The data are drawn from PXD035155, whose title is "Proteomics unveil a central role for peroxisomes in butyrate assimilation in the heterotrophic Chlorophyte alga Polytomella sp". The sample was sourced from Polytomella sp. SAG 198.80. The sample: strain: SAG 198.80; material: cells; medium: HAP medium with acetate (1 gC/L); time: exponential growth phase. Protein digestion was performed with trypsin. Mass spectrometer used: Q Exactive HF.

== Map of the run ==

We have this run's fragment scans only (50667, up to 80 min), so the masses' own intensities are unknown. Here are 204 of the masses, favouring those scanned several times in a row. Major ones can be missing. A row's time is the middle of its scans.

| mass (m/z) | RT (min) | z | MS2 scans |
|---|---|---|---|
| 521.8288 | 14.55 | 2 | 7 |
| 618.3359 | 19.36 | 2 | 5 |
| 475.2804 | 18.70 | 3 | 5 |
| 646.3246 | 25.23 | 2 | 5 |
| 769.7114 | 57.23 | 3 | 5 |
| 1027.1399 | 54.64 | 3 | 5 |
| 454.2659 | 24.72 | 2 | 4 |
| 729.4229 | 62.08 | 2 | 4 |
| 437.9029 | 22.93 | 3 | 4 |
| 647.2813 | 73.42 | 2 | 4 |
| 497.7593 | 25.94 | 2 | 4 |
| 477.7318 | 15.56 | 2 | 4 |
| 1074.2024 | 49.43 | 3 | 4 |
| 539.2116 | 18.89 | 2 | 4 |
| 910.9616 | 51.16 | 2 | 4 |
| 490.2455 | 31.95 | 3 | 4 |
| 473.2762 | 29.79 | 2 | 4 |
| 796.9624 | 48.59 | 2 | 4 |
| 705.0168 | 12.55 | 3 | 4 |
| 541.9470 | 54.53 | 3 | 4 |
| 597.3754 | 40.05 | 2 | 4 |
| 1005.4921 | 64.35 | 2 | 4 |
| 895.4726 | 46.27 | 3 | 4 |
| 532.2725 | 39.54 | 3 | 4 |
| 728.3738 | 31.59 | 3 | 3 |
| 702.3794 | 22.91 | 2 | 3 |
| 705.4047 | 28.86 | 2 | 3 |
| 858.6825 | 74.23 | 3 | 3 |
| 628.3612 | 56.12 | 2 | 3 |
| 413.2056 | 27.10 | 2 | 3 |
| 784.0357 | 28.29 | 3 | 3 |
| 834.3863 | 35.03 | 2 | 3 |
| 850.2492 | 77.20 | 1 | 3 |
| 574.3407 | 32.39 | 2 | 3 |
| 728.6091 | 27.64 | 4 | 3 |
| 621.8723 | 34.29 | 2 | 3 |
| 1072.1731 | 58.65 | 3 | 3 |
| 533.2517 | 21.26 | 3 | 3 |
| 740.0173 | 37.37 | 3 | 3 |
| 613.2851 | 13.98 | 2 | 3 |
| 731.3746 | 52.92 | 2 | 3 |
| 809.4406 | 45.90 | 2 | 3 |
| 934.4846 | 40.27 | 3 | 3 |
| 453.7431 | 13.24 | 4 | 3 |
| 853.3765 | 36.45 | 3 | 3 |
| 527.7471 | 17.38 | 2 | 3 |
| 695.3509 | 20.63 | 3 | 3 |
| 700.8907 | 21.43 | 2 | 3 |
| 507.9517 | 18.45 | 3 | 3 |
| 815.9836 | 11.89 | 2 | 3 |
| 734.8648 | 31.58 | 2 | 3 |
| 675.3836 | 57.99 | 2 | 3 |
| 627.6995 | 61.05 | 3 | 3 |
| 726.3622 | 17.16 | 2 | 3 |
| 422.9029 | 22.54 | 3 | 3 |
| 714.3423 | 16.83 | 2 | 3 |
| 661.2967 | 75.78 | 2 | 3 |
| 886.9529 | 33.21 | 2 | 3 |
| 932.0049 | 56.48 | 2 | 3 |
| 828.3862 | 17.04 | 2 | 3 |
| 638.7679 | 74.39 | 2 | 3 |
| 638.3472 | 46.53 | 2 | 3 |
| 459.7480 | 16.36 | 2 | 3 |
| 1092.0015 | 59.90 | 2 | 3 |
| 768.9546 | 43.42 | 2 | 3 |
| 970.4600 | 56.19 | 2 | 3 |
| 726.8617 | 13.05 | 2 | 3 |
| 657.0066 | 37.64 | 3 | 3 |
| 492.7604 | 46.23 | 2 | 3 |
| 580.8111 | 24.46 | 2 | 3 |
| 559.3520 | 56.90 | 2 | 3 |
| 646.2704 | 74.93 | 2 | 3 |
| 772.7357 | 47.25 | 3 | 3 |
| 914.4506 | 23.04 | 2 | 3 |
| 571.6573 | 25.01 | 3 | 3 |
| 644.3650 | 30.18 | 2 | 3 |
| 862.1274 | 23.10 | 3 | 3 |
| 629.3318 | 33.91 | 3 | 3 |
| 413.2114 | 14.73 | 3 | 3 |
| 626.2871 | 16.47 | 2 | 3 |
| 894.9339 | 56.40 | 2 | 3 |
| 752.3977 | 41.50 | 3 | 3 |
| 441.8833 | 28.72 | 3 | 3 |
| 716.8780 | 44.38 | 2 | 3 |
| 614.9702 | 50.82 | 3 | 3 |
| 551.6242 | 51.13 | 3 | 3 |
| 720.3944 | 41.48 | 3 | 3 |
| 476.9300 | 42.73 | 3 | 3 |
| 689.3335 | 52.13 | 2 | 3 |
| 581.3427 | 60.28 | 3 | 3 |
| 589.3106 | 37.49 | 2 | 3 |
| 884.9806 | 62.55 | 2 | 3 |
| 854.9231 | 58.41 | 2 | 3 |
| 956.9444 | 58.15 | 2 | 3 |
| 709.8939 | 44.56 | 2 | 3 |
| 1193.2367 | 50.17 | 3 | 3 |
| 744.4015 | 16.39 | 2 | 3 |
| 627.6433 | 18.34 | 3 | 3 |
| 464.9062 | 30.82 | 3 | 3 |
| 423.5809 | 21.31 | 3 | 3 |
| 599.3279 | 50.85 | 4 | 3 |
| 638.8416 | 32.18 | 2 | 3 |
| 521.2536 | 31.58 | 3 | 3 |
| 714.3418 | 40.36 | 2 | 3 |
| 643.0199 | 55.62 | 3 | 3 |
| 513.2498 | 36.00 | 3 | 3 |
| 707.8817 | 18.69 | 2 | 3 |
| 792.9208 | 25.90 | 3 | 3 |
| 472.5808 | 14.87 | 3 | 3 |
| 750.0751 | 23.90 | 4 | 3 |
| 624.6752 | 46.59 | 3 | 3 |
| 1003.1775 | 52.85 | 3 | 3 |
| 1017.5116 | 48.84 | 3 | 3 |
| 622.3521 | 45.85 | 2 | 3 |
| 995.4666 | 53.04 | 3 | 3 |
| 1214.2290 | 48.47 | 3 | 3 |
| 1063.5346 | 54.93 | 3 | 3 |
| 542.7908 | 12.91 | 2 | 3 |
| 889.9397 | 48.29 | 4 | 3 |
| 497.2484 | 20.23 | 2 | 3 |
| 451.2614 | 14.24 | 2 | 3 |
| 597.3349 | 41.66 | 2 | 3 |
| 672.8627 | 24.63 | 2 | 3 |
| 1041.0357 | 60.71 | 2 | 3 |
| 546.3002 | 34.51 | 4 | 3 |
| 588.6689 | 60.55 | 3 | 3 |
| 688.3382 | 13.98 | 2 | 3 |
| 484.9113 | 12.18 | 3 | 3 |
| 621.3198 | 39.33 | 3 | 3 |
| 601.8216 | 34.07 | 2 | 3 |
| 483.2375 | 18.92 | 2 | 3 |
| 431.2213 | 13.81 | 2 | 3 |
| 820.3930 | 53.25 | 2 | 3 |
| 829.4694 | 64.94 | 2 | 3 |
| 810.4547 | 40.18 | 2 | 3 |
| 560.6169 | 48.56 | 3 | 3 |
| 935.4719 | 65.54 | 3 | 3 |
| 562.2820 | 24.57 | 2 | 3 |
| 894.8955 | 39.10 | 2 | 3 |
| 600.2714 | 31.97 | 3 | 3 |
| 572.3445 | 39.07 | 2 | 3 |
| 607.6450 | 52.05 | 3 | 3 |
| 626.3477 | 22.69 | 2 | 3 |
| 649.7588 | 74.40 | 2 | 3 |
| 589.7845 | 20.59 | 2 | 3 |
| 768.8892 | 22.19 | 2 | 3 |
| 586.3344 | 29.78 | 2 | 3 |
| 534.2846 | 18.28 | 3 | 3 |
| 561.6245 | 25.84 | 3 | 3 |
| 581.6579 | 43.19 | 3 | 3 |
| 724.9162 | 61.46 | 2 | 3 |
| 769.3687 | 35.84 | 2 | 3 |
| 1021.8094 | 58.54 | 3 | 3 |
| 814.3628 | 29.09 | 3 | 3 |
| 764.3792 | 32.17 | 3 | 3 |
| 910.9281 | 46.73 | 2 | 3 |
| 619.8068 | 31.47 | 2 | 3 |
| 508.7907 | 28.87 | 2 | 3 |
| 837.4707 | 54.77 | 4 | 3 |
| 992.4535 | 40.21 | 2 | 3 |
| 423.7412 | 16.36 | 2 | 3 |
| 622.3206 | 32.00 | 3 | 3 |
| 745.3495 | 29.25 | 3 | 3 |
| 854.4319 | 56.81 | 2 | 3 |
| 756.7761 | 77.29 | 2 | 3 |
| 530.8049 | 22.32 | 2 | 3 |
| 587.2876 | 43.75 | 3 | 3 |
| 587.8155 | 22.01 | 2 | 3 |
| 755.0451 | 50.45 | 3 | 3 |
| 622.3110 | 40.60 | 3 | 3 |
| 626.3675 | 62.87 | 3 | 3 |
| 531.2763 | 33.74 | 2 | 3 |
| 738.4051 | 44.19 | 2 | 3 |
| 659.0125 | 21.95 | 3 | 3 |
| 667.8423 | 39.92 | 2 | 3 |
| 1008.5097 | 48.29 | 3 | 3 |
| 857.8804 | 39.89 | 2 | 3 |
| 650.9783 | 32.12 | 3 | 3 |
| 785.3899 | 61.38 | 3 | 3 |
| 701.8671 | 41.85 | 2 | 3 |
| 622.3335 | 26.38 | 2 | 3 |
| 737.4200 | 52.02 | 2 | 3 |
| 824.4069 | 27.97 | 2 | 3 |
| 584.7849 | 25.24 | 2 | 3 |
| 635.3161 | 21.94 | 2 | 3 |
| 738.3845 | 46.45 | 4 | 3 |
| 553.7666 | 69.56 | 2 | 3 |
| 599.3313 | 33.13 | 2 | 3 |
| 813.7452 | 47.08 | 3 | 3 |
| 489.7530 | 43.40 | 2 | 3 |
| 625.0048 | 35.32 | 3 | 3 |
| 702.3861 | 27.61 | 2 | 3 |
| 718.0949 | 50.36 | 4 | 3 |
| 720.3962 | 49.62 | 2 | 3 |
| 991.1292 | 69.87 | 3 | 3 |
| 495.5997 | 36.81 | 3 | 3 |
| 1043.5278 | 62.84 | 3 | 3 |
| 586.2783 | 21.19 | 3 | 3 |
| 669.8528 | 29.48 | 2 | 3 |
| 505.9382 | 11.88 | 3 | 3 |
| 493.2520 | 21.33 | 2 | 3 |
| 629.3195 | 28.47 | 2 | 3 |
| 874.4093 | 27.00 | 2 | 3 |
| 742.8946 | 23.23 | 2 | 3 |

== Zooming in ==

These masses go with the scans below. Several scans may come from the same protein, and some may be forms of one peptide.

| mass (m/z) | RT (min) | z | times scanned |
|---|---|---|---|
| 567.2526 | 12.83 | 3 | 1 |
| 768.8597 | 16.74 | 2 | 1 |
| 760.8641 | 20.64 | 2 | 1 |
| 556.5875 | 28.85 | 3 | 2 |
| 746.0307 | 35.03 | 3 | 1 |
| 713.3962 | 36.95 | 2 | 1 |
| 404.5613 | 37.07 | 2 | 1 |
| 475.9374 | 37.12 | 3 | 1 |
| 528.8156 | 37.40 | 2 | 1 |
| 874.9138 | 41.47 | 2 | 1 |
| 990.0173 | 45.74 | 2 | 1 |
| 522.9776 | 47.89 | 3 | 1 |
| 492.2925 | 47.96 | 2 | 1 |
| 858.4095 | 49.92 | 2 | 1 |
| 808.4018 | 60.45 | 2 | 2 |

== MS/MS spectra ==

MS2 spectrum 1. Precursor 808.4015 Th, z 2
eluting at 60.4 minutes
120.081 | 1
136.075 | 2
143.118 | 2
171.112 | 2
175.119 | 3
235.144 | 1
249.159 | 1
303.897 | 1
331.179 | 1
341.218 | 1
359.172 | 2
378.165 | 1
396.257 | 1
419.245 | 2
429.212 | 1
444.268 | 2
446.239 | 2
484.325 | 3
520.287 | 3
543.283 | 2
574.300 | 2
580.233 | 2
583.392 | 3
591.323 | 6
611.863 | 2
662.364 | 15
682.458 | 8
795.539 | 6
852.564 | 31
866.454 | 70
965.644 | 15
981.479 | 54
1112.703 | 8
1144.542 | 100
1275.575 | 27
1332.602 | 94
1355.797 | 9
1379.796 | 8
First choice: GLLGMYDGFAATLMR
Probability correct: 0.99
Source protein: Mitochondrial carrier protein (PPAR00522_LOCUS22736, A0A7S0VRJ7, Polytomella parva)
Peaks accounted for: 120.081 F immonium, 136.075 Y immonium, 143.118 a(2), 171.112 b(2), 175.119 y(1), 341.218 b(4), 419.245 y(3), 520.287 y(4), 574.300 y(5)-NH3, 591.323 y(5), 662.364 y(6), 866.454 y(8), 981.479 y(9), 1144.542 y(10), 1275.575 y(11), 1332.602 y(12)

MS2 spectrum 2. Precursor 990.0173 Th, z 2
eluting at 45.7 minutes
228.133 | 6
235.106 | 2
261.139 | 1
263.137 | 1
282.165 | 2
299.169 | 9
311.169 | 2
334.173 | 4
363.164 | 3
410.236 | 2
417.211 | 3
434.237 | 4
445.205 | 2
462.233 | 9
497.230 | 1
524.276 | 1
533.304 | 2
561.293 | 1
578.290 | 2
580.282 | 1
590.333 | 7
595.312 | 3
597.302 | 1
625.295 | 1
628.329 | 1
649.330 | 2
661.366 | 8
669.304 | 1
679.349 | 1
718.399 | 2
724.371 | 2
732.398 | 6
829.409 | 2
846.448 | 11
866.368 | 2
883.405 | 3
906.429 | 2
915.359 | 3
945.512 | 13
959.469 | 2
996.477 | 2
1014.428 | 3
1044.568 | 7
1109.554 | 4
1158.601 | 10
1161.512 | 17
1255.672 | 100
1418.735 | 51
First choice: VQAYVYPNVVNAAGC(+57.02)ILK
Probability correct: 0.99
Source protein: Mitochondrial carrier protein (PPAR00522_LOCUS22736, A0A7S0VRJ7, Polytomella parva)
Peaks accounted for: 228.133 b(2), 235.106 AY internal, 263.137 YV internal, 299.169 b(3), 311.169 PNV internal, 334.173 AYV internal, 363.164 QAY internal, 410.236 PNVV internal, 434.237 a(4), 445.205 b(4)-NH3, 462.233 b(4), 524.276 PNVVN internal, 533.304 y(4), 561.293 b(5), 590.333 y(5), 595.312 PNVVNA internal, 628.329 y(12)^2, 661.366 y(6), 724.371 b(6), 732.398 y(7), 829.409 y(8)-NH3, 846.448 y(8), 945.512 y(9), 1044.568 y(10), 1158.601 y(11), 1255.672 y(12), 1418.735 y(13)

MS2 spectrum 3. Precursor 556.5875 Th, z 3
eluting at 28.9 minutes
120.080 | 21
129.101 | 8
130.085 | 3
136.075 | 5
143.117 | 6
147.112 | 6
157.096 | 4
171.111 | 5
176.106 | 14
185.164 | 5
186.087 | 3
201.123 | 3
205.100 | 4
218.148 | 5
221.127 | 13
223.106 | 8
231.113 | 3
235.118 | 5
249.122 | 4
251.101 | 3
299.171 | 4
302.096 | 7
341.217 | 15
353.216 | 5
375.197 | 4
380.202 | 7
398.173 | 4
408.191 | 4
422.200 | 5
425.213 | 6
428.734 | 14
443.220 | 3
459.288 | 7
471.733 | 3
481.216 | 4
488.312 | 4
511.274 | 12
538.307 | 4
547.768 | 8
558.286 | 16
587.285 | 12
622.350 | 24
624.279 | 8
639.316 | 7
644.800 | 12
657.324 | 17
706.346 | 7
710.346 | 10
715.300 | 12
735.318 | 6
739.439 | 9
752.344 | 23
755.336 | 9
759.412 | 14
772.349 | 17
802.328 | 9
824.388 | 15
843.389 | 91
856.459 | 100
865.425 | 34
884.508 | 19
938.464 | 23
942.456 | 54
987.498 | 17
First choice: FTMDGEMPHYLQAK
Probability correct: 0.99
Source protein: Aconitase/3-isopropylmalate dehydratase large subunit alpha/beta/alpha domain-containing protein (PPAR00522_LOCUS15009, A0A7S0YKB9, Polytomella parva)
Peaks accounted for: 120.080 F immonium, 129.101 y(1)-H2O, 130.085 y(1)-NH3, 136.075 Y immonium, 147.112 y(1), 201.123 y(2)-NH3, 218.148 y(2), 221.127 a(2), 231.113 b(2)-H2O, 249.122 b(2), 302.096 DGE internal, 380.202 y(6)^2, 428.734 y(7)^2, 459.288 y(4), 587.285 y(10)^2, 622.350 y(5), 639.316 PHYLQ internal, 644.800 y(11)^2, 759.412 y(6), 856.459 y(7), 987.498 y(8)

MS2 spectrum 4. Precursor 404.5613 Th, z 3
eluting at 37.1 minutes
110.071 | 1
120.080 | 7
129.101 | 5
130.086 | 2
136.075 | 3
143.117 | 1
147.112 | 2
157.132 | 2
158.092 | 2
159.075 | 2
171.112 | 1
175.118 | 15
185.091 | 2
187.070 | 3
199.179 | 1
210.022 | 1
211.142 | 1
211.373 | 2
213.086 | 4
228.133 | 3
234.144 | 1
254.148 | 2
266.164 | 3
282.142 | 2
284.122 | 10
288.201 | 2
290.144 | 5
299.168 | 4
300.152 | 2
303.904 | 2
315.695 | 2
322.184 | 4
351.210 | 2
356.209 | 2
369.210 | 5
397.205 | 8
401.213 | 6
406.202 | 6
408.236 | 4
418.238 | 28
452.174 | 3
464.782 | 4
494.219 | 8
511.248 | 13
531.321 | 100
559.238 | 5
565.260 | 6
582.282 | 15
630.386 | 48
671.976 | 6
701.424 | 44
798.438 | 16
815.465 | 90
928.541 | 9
First choice: PDALNAVLKDR
Probability correct: 0.99
Source protein: Mitochondrial carrier protein (PPAR00522_LOCUS22736, A0A7S0VRJ7, Polytomella parva)
Peaks accounted for: 143.117 AV-CO internal, 158.092 y(1)-NH3, 159.075 DA-CO internal, 171.112 AV internal, 175.118 y(1), 185.091 a(2), 187.070 DA internal, 213.086 b(2), 228.133 LN internal, 266.164 y(4)^2, 284.122 b(3), 290.144 y(2), 299.168 ALN internal, 300.152 DAL internal, 315.695 y(5)^2, 351.210 y(6)^2, 369.210 a(4), 397.205 b(4), 401.213 y(3)-NH3, 408.236 y(7)^2, 418.238 y(3), 464.782 y(8)^2, 494.219 b(5)-NH3, 511.248 b(5), 531.321 y(4), 565.260 b(6)-NH3, 582.282 b(6), 630.386 y(5), 701.424 y(6), 798.438 y(7)-NH3, 815.465 y(7), 928.541 y(8)

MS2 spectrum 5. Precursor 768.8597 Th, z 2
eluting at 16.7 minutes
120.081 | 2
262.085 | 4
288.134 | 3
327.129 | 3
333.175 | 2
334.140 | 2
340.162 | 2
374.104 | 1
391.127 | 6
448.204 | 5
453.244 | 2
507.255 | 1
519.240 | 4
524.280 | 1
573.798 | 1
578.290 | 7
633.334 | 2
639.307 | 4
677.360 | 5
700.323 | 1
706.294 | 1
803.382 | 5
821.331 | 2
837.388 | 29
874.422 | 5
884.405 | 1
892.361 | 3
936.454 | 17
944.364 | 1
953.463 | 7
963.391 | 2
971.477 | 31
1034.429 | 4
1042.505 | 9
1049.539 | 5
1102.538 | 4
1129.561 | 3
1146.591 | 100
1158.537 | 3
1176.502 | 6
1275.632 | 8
First choice: M(+15.99)NEPLVC(+57.02)VSTTNR
Probability correct: 0.99
Source protein: Aconitase/3-isopropylmalate dehydratase large subunit alpha/beta/alpha domain-containing protein (PPAR00522_LOCUS15009, A0A7S0YKB9, Polytomella parva)
Peaks accounted for: 262.085 b(2), 327.129 b(3)-CH4SO, 374.104 b(3)-NH3, 391.127 b(3), 573.798 y(10)^2, 578.290 y(5), 677.360 y(6), 837.388 y(7), 936.454 y(8), 1049.539 y(9), 1129.561 y(10)-NH3, 1146.591 y(10), 1275.632 y(11)

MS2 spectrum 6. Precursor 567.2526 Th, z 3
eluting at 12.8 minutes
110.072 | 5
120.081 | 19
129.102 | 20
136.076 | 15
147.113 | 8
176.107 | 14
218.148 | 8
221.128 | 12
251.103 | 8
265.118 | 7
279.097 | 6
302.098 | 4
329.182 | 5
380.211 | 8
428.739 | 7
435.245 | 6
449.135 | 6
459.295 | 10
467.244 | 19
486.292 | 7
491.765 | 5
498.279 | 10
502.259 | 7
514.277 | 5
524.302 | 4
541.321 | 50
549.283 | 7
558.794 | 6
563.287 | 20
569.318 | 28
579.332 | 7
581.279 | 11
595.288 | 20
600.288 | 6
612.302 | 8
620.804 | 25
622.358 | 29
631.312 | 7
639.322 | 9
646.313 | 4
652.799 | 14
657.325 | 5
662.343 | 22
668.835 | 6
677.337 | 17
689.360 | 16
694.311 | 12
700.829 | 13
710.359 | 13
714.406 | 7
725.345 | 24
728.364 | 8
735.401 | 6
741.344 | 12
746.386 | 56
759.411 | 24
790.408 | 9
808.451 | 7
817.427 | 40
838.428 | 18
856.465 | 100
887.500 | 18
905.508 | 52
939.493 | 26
Against scan 3, this peptide measures about 32.00 Da heavier. The peaks in common include scan 3's y(1), y(2), y(4), y(5), y(6), y(6)^2, y(7) and y(7)^2.
First choice: FTM(+15.99)DGEM(+15.99)PHYLQAK
Probability correct: 0.99
Source protein: Aconitase/3-isopropylmalate dehydratase large subunit alpha/beta/alpha domain-containing protein (PPAR00522_LOCUS15009, A0A7S0YKB9, Polytomella parva)
Peaks accounted for: 110.072 H immonium, 120.081 F immonium, 129.102 y(1)-H2O, 136.076 Y immonium, 147.113 y(1), 218.148 y(2), 221.128 a(2), 302.098 DGE internal, 329.182 y(3)-NH3, 380.211 y(6)^2, 428.739 y(7)^2, 449.135 M(+15.99)DGE internal, 459.295 y(4), 502.259 y(8)^2, 563.287 y(10)-CH4SO^2, 595.288 y(10)^2, 620.804 y(11)-CH4SO^2, 622.358 y(5), 639.322 PHYLQ internal, 652.799 y(11)^2, 710.359 PHYLQA internal, 759.411 y(6), 856.465 y(7)

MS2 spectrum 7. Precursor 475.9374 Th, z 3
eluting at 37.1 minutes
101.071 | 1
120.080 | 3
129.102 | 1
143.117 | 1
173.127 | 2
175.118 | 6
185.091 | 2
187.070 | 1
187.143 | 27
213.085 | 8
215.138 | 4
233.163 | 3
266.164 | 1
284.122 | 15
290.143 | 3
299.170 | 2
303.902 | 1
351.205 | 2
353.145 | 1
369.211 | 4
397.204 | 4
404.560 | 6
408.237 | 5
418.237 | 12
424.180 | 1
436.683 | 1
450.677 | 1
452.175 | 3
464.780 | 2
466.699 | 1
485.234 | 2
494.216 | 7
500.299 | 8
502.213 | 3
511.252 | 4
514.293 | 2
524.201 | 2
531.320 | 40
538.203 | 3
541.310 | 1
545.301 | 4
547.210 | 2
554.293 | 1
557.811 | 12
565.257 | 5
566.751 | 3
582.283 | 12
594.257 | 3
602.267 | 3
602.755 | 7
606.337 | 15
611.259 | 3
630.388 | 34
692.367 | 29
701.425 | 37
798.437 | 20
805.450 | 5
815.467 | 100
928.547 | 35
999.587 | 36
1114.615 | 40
Relative to scan 4, the neutral mass is about 214.13 Da heavier. Recurring here: scan 4's y(4), y(4)^2, y(5), y(6), y(7), y(7)^2, y(8) and y(8)^2.
First choice: TLPDALNAVLKDR
Probability correct: 0.99
Source protein: Mitochondrial carrier protein (PPAR00522_LOCUS22736, A0A7S0VRJ7, Polytomella parva)
Peaks accounted for: 175.118 y(1), 185.091 PD-CO internal, 187.070 DA internal, 187.143 a(2), 213.085 PD internal, 215.138 b(2), 266.164 y(4)^2, 284.122 PDA internal, 290.143 y(2), 299.170 ALN internal, 397.204 LPDA internal, 404.560 y(11)^3, 408.237 y(7)^2, 418.237 y(3), 464.780 y(8)^2, 500.299 y(9)^2, 514.293 y(4)-NH3, 531.320 y(4), 557.811 y(10)^2, 582.283 PDALNA internal, 606.337 y(11)^2, 630.388 y(5), 701.425 y(6), 798.437 y(7)-NH3, 815.467 y(7), 928.547 y(8), 999.587 y(9), 1114.615 y(10)

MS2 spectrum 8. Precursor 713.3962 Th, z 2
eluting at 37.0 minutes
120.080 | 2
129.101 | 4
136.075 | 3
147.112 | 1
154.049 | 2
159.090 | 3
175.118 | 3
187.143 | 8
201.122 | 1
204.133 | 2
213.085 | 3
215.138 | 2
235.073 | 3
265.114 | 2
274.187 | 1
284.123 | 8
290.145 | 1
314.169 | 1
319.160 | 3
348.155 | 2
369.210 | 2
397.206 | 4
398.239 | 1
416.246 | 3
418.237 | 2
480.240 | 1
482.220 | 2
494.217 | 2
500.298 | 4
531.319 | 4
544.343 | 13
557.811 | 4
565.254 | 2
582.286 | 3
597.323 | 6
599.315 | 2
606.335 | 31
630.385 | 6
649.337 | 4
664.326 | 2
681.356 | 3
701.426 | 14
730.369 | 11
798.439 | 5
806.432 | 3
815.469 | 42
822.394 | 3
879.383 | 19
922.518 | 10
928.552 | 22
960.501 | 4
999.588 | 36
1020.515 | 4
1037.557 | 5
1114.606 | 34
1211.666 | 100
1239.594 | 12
Same neutral mass as scan 7, at another charge and at about the same time. Shared peaks include that scan's y(6), y(7), y(8), y(9), y(9)^2, y(10), y(10)^2 and y(11)^2.
First choice: TLPDALNAVLKDR
Probability correct: 0.90
Source protein: Mitochondrial carrier protein (PPAR00522_LOCUS22736, A0A7S0VRJ7, Polytomella parva)
Peaks accounted for: 175.118 y(1), 187.143 a(2), 213.085 PD internal, 215.138 b(2), 284.123 PDA internal, 290.145 y(2), 397.206 LPDA internal, 398.239 LNAV internal, 418.237 y(3), 480.240 b(5)-H2O, 500.298 y(9)^2, 531.319 y(4), 557.811 y(10)^2, 582.286 PDALNA internal, 606.335 y(11)^2, 630.385 y(5), 701.426 y(6), 798.439 y(7)-NH3, 815.469 y(7), 928.552 y(8), 999.588 y(9), 1114.606 y(10), 1211.666 y(11)

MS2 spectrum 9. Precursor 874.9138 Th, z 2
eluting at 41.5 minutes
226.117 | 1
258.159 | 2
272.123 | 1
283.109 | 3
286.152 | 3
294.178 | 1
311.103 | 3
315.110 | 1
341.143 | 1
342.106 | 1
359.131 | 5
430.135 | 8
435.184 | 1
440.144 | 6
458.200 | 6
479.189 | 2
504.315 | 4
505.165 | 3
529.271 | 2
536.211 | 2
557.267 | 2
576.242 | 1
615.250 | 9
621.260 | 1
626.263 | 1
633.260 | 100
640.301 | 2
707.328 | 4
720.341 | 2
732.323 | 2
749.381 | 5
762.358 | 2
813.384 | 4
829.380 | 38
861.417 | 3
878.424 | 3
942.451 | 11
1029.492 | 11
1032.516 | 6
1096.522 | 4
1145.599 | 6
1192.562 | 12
First choice: VWGDVYSLPVPGC(+57.02)DGK
Probability correct: 0.99
Source protein: Aconitase/3-isopropylmalate dehydratase large subunit alpha/beta/alpha domain-containing protein (PPAR00522_LOCUS15009, A0A7S0YKB9, Polytomella parva)
Peaks accounted for: 258.159 a(2), 272.123 GDV internal, 286.152 b(2), 294.178 PVP internal, 315.110 PGC(+57.02) internal, 359.131 WGD internal, 430.135 PGC(+57.02)D internal, 435.184 GDVY internal, 458.200 b(4), 479.189 y(4), 529.271 a(5), 536.211 y(5), 557.267 b(5), 615.250 y(6)-H2O, 633.260 y(6), 732.323 y(7), 829.380 y(8), 942.451 y(9), 1029.492 y(10), 1192.562 y(11)

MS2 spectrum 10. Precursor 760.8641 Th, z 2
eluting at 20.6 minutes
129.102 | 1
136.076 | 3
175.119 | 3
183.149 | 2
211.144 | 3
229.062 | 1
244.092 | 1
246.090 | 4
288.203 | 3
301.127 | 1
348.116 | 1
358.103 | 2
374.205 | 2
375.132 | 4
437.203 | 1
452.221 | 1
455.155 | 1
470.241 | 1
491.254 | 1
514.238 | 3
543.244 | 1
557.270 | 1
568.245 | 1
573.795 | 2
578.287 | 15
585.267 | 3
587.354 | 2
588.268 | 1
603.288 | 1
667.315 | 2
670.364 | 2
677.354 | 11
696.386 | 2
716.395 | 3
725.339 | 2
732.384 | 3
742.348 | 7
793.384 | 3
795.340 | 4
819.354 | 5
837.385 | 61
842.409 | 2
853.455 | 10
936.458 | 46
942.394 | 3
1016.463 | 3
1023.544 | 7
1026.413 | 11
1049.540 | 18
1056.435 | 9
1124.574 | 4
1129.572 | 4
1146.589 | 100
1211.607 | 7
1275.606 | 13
Compared with scan 5, this peptide measures about 15.99 Da lighter. The peaks in common include scan 5's y(5), y(6), y(7), y(8), y(9), y(10) and y(10)^2. Moved by the same mass: scan 5's b(2) to 246.090, b(3) to 375.132.
First choice: MNEPLVC(+57.02)VSTTNR
Probability correct: 0.99
Source protein: Aconitase/3-isopropylmalate dehydratase large subunit alpha/beta/alpha domain-containing protein (PPAR00522_LOCUS15009, A0A7S0YKB9, Polytomella parva)
Peaks accounted for: 175.119 y(1), 183.149 PL-CO internal, 211.144 PL internal, 229.062 b(2)-NH3, 244.092 NE internal, 246.090 b(2), 358.103 b(3)-NH3, 375.132 b(3), 455.155 b(4)-NH3, 470.241 PLVC(+57.02) internal, 491.254 y(4), 557.270 a(5), 568.245 b(5)-NH3, 573.795 y(10)^2, 578.287 y(5), 585.267 b(5), 667.315 b(6)-NH3, 677.354 y(6), 837.385 y(7), 936.458 y(8), 1049.540 y(9), 1129.572 y(10)-NH3, 1146.589 y(10)

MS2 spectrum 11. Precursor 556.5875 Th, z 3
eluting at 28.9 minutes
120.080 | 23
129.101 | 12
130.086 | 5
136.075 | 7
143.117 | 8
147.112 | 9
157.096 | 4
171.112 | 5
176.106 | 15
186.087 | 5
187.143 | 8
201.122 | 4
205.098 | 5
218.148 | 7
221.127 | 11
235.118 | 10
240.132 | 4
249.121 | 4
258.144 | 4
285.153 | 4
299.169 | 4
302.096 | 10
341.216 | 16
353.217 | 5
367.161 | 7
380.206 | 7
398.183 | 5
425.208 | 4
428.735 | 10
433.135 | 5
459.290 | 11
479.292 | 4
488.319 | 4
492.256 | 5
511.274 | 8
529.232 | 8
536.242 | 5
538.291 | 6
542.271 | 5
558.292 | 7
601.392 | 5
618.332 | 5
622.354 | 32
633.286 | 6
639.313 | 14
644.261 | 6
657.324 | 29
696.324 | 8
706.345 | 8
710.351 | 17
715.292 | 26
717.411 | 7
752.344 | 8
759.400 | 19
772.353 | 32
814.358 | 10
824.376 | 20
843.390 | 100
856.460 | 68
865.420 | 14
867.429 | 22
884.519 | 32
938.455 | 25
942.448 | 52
The same precursor as scan 3 and at about the same time. Shared peaks include that scan's b(2), y(1), y(2), y(4), y(5), y(6)^2, y(7) and y(7)^2.
First choice: FTMDGEMPHYLQAK
Probability correct: 0.99
Source protein: Aconitase/3-isopropylmalate dehydratase large subunit alpha/beta/alpha domain-containing protein (PPAR00522_LOCUS15009, A0A7S0YKB9, Polytomella parva)
Peaks accounted for: 120.080 F immonium, 129.101 y(1)-H2O, 130.086 y(1)-NH3, 136.075 Y immonium, 147.112 y(1), 201.122 y(2)-NH3, 218.148 y(2), 221.127 a(2), 249.121 b(2), 302.096 DGE internal, 380.206 y(6)^2, 428.735 y(7)^2, 433.135 MDGE internal, 459.290 y(4), 542.271 HYLQ internal, 622.354 y(5), 856.460 y(7)

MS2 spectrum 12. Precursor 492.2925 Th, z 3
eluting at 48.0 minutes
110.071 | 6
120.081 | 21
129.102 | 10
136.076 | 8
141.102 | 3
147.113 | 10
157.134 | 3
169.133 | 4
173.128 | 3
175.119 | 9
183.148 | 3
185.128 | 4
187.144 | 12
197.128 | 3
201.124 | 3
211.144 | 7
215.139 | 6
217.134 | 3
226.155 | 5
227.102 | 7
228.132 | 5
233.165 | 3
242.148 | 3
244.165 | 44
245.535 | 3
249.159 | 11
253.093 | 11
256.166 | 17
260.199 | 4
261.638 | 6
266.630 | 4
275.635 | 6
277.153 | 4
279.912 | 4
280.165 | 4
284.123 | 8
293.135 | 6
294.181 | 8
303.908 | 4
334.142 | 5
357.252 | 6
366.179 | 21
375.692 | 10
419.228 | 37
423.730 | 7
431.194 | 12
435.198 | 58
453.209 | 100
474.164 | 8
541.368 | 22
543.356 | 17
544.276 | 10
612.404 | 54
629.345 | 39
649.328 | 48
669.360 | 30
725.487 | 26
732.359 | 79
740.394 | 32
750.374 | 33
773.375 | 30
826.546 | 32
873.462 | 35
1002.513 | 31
First choice: HDLSPVTLAALLPK
Probability correct: 0.99
Source protein: Uncharacterized protein (PPAR00522_LOCUS20329, A0A7S0YRP4, Polytomella parva)
Peaks accounted for: 110.071 H immonium, 129.102 y(1)-H2O, 147.113 y(1), 157.134 LA-CO internal, 169.133 PV-CO internal, 173.128 LS-CO internal, 183.148 LP-CO internal, 185.128 LA internal, 187.144 TL-CO internal, 197.128 PV internal, 201.124 LS internal, 211.144 LP internal, 215.139 TL internal, 226.155 y(2)-H2O, 244.165 y(2), 253.093 b(2), 256.166 LAA internal, 266.630 b(5)-H2O^2, 275.635 b(5)^2, 357.252 y(3), 366.179 b(3), 375.692 b(7)^2, 435.198 b(4)-H2O, 453.209 b(4), 541.368 y(5), 612.404 y(6), 649.328 b(6), 725.487 y(7), 732.359 b(7)-H2O, 750.374 b(7), 826.546 y(8)

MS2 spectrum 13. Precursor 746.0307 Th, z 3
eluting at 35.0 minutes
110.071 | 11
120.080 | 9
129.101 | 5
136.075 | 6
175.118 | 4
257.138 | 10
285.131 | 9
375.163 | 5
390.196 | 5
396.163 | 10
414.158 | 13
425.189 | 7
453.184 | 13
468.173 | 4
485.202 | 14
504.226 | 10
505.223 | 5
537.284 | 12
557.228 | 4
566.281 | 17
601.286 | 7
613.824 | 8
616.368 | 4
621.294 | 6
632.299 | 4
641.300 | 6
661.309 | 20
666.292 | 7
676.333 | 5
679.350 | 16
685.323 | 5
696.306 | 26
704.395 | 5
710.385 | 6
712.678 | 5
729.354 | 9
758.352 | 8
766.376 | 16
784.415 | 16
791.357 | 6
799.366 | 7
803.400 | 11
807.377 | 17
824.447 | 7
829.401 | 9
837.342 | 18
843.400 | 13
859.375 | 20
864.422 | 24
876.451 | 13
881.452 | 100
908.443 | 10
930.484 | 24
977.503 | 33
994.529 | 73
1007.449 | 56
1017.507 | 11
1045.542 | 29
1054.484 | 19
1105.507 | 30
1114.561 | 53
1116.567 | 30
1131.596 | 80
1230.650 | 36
First choice: HFEAPNYFVHLGNLRPNPN
Probability correct: 0.98
Source protein: Large ribosomal subunit protein uL15/eL18 domain-containing protein (PPAR00522_LOCUS15275, A0A7S0VE23, Polytomella parva)
Peaks accounted for: 110.071 H immonium, 120.080 F immonium, 136.075 Y immonium, 257.138 a(2), 285.131 b(2), 375.163 PNY internal, 396.163 b(3)-H2O, 485.202 b(4), 696.306 b(6), 710.385 y(6), 758.352 PNYFVH internal, 824.447 y(7), 859.375 b(7), 864.422 y(8)-NH3, 876.451 y(15)^2, 881.452 y(8), 977.503 y(9)-NH3, 994.529 y(9), 1105.507 b(9), 1114.561 y(10)-NH3, 1131.596 y(10), 1230.650 y(11)

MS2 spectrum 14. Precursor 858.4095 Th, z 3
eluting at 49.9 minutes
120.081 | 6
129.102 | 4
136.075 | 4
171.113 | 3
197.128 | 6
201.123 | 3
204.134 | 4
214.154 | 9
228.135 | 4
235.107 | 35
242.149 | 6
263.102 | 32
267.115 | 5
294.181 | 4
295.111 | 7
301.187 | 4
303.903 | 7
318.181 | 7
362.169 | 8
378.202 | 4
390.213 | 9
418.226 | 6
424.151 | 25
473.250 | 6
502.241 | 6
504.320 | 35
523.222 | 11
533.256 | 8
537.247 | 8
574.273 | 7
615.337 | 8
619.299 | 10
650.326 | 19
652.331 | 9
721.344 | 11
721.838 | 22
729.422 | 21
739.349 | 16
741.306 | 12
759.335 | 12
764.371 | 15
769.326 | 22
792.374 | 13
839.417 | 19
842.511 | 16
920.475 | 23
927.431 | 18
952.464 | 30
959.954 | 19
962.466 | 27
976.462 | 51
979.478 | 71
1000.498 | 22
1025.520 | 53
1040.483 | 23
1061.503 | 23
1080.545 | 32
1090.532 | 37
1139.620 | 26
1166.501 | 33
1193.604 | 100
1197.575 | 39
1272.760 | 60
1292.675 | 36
First choice: no reliable match

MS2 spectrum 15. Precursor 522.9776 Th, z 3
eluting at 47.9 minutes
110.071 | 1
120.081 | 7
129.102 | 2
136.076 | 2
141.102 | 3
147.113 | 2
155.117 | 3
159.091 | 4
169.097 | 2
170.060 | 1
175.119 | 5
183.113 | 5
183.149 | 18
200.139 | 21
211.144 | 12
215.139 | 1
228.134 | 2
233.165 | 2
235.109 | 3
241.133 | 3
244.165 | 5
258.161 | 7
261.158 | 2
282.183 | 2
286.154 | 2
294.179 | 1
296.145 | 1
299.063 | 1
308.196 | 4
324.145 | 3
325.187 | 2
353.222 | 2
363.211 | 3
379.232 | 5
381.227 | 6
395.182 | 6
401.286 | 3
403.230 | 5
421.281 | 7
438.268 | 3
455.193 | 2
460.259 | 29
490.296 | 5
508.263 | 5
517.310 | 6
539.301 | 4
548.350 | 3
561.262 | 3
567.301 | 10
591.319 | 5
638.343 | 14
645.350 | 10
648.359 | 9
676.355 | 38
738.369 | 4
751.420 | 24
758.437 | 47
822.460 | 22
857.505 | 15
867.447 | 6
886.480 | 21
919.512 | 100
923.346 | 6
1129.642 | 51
First choice: NLPLPLPAIAWHPK
Probability correct: 0.99
Source protein: Large ribosomal subunit protein uL15/eL18 domain-containing protein (PPAR00522_LOCUS15275, A0A7S0VE23, Polytomella parva)
Peaks accounted for: 110.071 H immonium, 129.102 y(1)-H2O, 141.102 PA-CO internal, 147.113 y(1), 159.091 W immonium, 169.097 PA internal, 183.149 LP-CO internal, 200.139 a(2), 211.144 LP internal, 228.134 b(2), 244.165 y(2), 282.183 LPA internal, 308.196 PLP internal, 324.145 WH internal, 325.187 b(3), 363.211 y(3)-H2O, 379.232 PLPA internal, 381.227 y(3), 395.182 AWH internal, 421.281 LPLP internal, 438.268 b(4), 460.259 y(8)^2, 508.263 IAWH internal, 567.301 y(4), 638.343 y(5), 676.355 PAIAWH internal, 751.420 y(6), 822.460 y(7), 919.512 y(8), 1129.642 y(10)

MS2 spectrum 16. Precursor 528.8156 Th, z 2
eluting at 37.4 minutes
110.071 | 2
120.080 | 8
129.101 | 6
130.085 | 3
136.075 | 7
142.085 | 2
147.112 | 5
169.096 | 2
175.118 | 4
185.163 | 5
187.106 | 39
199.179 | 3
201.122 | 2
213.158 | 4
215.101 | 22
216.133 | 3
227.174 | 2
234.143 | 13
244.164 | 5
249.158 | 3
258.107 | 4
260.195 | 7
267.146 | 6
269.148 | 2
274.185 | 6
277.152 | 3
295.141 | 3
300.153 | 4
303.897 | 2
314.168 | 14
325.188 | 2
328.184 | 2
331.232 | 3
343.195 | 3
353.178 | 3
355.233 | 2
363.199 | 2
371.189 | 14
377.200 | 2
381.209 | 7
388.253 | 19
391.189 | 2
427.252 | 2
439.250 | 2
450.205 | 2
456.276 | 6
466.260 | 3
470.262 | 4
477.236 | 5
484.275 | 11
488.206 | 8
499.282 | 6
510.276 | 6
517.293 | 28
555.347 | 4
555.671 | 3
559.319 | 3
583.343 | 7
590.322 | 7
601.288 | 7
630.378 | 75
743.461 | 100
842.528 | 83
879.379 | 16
First choice: DVVLLEGALK
Probability correct: 0.99
Source protein: Uncharacterized protein (PPAR00522_LOCUS20329, A0A7S0YRP4, Polytomella parva)
Peaks accounted for: 129.101 y(1)-H2O, 130.085 y(1)-NH3, 147.112 y(1), 185.163 VL-CO internal, 187.106 a(2), 199.179 LL-CO internal, 213.158 VL internal, 215.101 b(2), 227.174 LL internal, 258.107 EGA internal, 260.195 y(2), 300.153 LEG internal, 314.168 b(3), 331.232 y(3), 371.189 LEGA internal, 388.253 y(4), 427.252 b(4), 499.282 y(5)-H2O, 517.293 y(5), 630.378 y(6), 743.461 y(7), 842.528 y(8)

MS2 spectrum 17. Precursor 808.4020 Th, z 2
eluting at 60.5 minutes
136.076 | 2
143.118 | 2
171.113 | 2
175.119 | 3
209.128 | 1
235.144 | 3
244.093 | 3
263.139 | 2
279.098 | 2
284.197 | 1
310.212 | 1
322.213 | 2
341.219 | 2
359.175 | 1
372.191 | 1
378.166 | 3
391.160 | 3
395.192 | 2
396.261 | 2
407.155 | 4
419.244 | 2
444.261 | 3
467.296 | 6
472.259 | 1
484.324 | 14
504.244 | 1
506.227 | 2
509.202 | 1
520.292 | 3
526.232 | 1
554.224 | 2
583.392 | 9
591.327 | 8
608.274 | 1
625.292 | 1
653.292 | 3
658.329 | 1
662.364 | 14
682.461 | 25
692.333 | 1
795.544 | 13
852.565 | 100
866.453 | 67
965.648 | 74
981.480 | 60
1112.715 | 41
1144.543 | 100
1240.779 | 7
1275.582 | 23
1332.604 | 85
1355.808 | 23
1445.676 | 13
Same precursor as scan 1 and at about the same time. Shared peaks include scan 1's y(4), y(5), y(6), y(8), y(9), y(10), y(11) and y(12).
First choice: GLLGMYDGFAATLMR
Probability correct: 0.99
Source protein: Mitochondrial carrier protein (PPAR00522_LOCUS22736, A0A7S0VRJ7, Polytomella parva)
Peaks accounted for: 136.076 Y immonium, 143.118 a(2), 171.113 b(2), 175.119 y(1), 279.098 YD internal, 284.197 b(3), 341.219 b(4), 391.160 DGFA internal, 419.244 y(3), 444.261 a(5), 472.259 b(5), 520.292 y(4), 591.327 y(5), 662.364 y(6), 866.453 y(8), 981.480 y(9), 1144.543 y(10), 1275.582 y(11), 1332.604 y(12), 1445.676 y(13)

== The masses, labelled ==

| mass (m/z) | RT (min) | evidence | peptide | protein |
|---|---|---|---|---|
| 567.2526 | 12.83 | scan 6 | FTM(+15.99)DGEM(+15.99)PHYLQAK | Aconitase/3-isopropylmalate dehydratase large subunit alpha/beta/alpha domain-containing protein (A0A7S0YKB9) |
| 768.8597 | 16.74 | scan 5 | M(+15.99)NEPLVC(+57.02)VSTTNR | Aconitase/3-isopropylmalate dehydratase large subunit alpha/beta/alpha domain-containing protein (A0A7S0YKB9) |
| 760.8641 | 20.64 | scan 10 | MNEPLVC(+57.02)VSTTNR | Aconitase/3-isopropylmalate dehydratase large subunit alpha/beta/alpha domain-containing protein (A0A7S0YKB9) |
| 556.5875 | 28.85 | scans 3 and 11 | FTMDGEMPHYLQAK | Aconitase/3-isopropylmalate dehydratase large subunit alpha/beta/alpha domain-containing protein (A0A7S0YKB9) |
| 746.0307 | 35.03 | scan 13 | HFEAPNYFVHLGNLRPNPN | Large ribosomal subunit protein uL15/eL18 domain-containing protein (A0A7S0VE23) |
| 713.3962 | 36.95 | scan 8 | TLPDALNAVLKDR | Mitochondrial carrier protein (A0A7S0VRJ7) |
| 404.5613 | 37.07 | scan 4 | PDALNAVLKDR | Mitochondrial carrier protein (A0A7S0VRJ7) |
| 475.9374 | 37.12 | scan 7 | TLPDALNAVLKDR | Mitochondrial carrier protein (A0A7S0VRJ7) |
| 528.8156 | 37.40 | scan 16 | DVVLLEGALK | Uncharacterized protein (A0A7S0YRP4) |
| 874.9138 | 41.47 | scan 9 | VWGDVYSLPVPGC(+57.02)DGK | Aconitase/3-isopropylmalate dehydratase large subunit alpha/beta/alpha domain-containing protein (A0A7S0YKB9) |
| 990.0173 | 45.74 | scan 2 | VQAYVYPNVVNAAGC(+57.02)ILK | Mitochondrial carrier protein (A0A7S0VRJ7) |
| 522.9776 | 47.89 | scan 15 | NLPLPLPAIAWHPK | Large ribosomal subunit protein uL15/eL18 domain-containing protein (A0A7S0VE23) |
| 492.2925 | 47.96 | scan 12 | HDLSPVTLAALLPK | Uncharacterized protein (A0A7S0YRP4) |
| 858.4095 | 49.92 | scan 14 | not assigned | - |
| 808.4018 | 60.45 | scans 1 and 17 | GLLGMYDGFAATLMR | Mitochondrial carrier protein (A0A7S0VRJ7) |

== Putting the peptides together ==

- Scans 1, 2, 4, 7, 8 and 17: 4 peptides of Mitochondrial carrier protein (PPAR00522_LOCUS22736, A0A7S0VRJ7, Polytomella parva). These scans cover residues 28-45, 48-62 and 135-147 of its 198 residues.
- Scans 3, 5, 6, 9, 10 and 11: 3 peptides of Aconitase/3-isopropylmalate dehydratase large subunit alpha/beta/alpha domain-containing protein (PPAR00522_LOCUS15009, A0A7S0YKB9, Polytomella parva). These scans cover residues 214-227, 386-401 and 434-446 of its 483 residues.
- Scans 12 and 16: 2 peptides of Uncharacterized protein (PPAR00522_LOCUS20329, A0A7S0YRP4, Polytomella parva). These scans cover residues 89-112 of its 148 residues.
- Scans 13 and 15: 2 peptides of Large ribosomal subunit protein uL15/eL18 domain-containing protein (PPAR00522_LOCUS15275, A0A7S0VE23, Polytomella parva). These scans cover residues 56-74 and 233-246 of its 262 residues.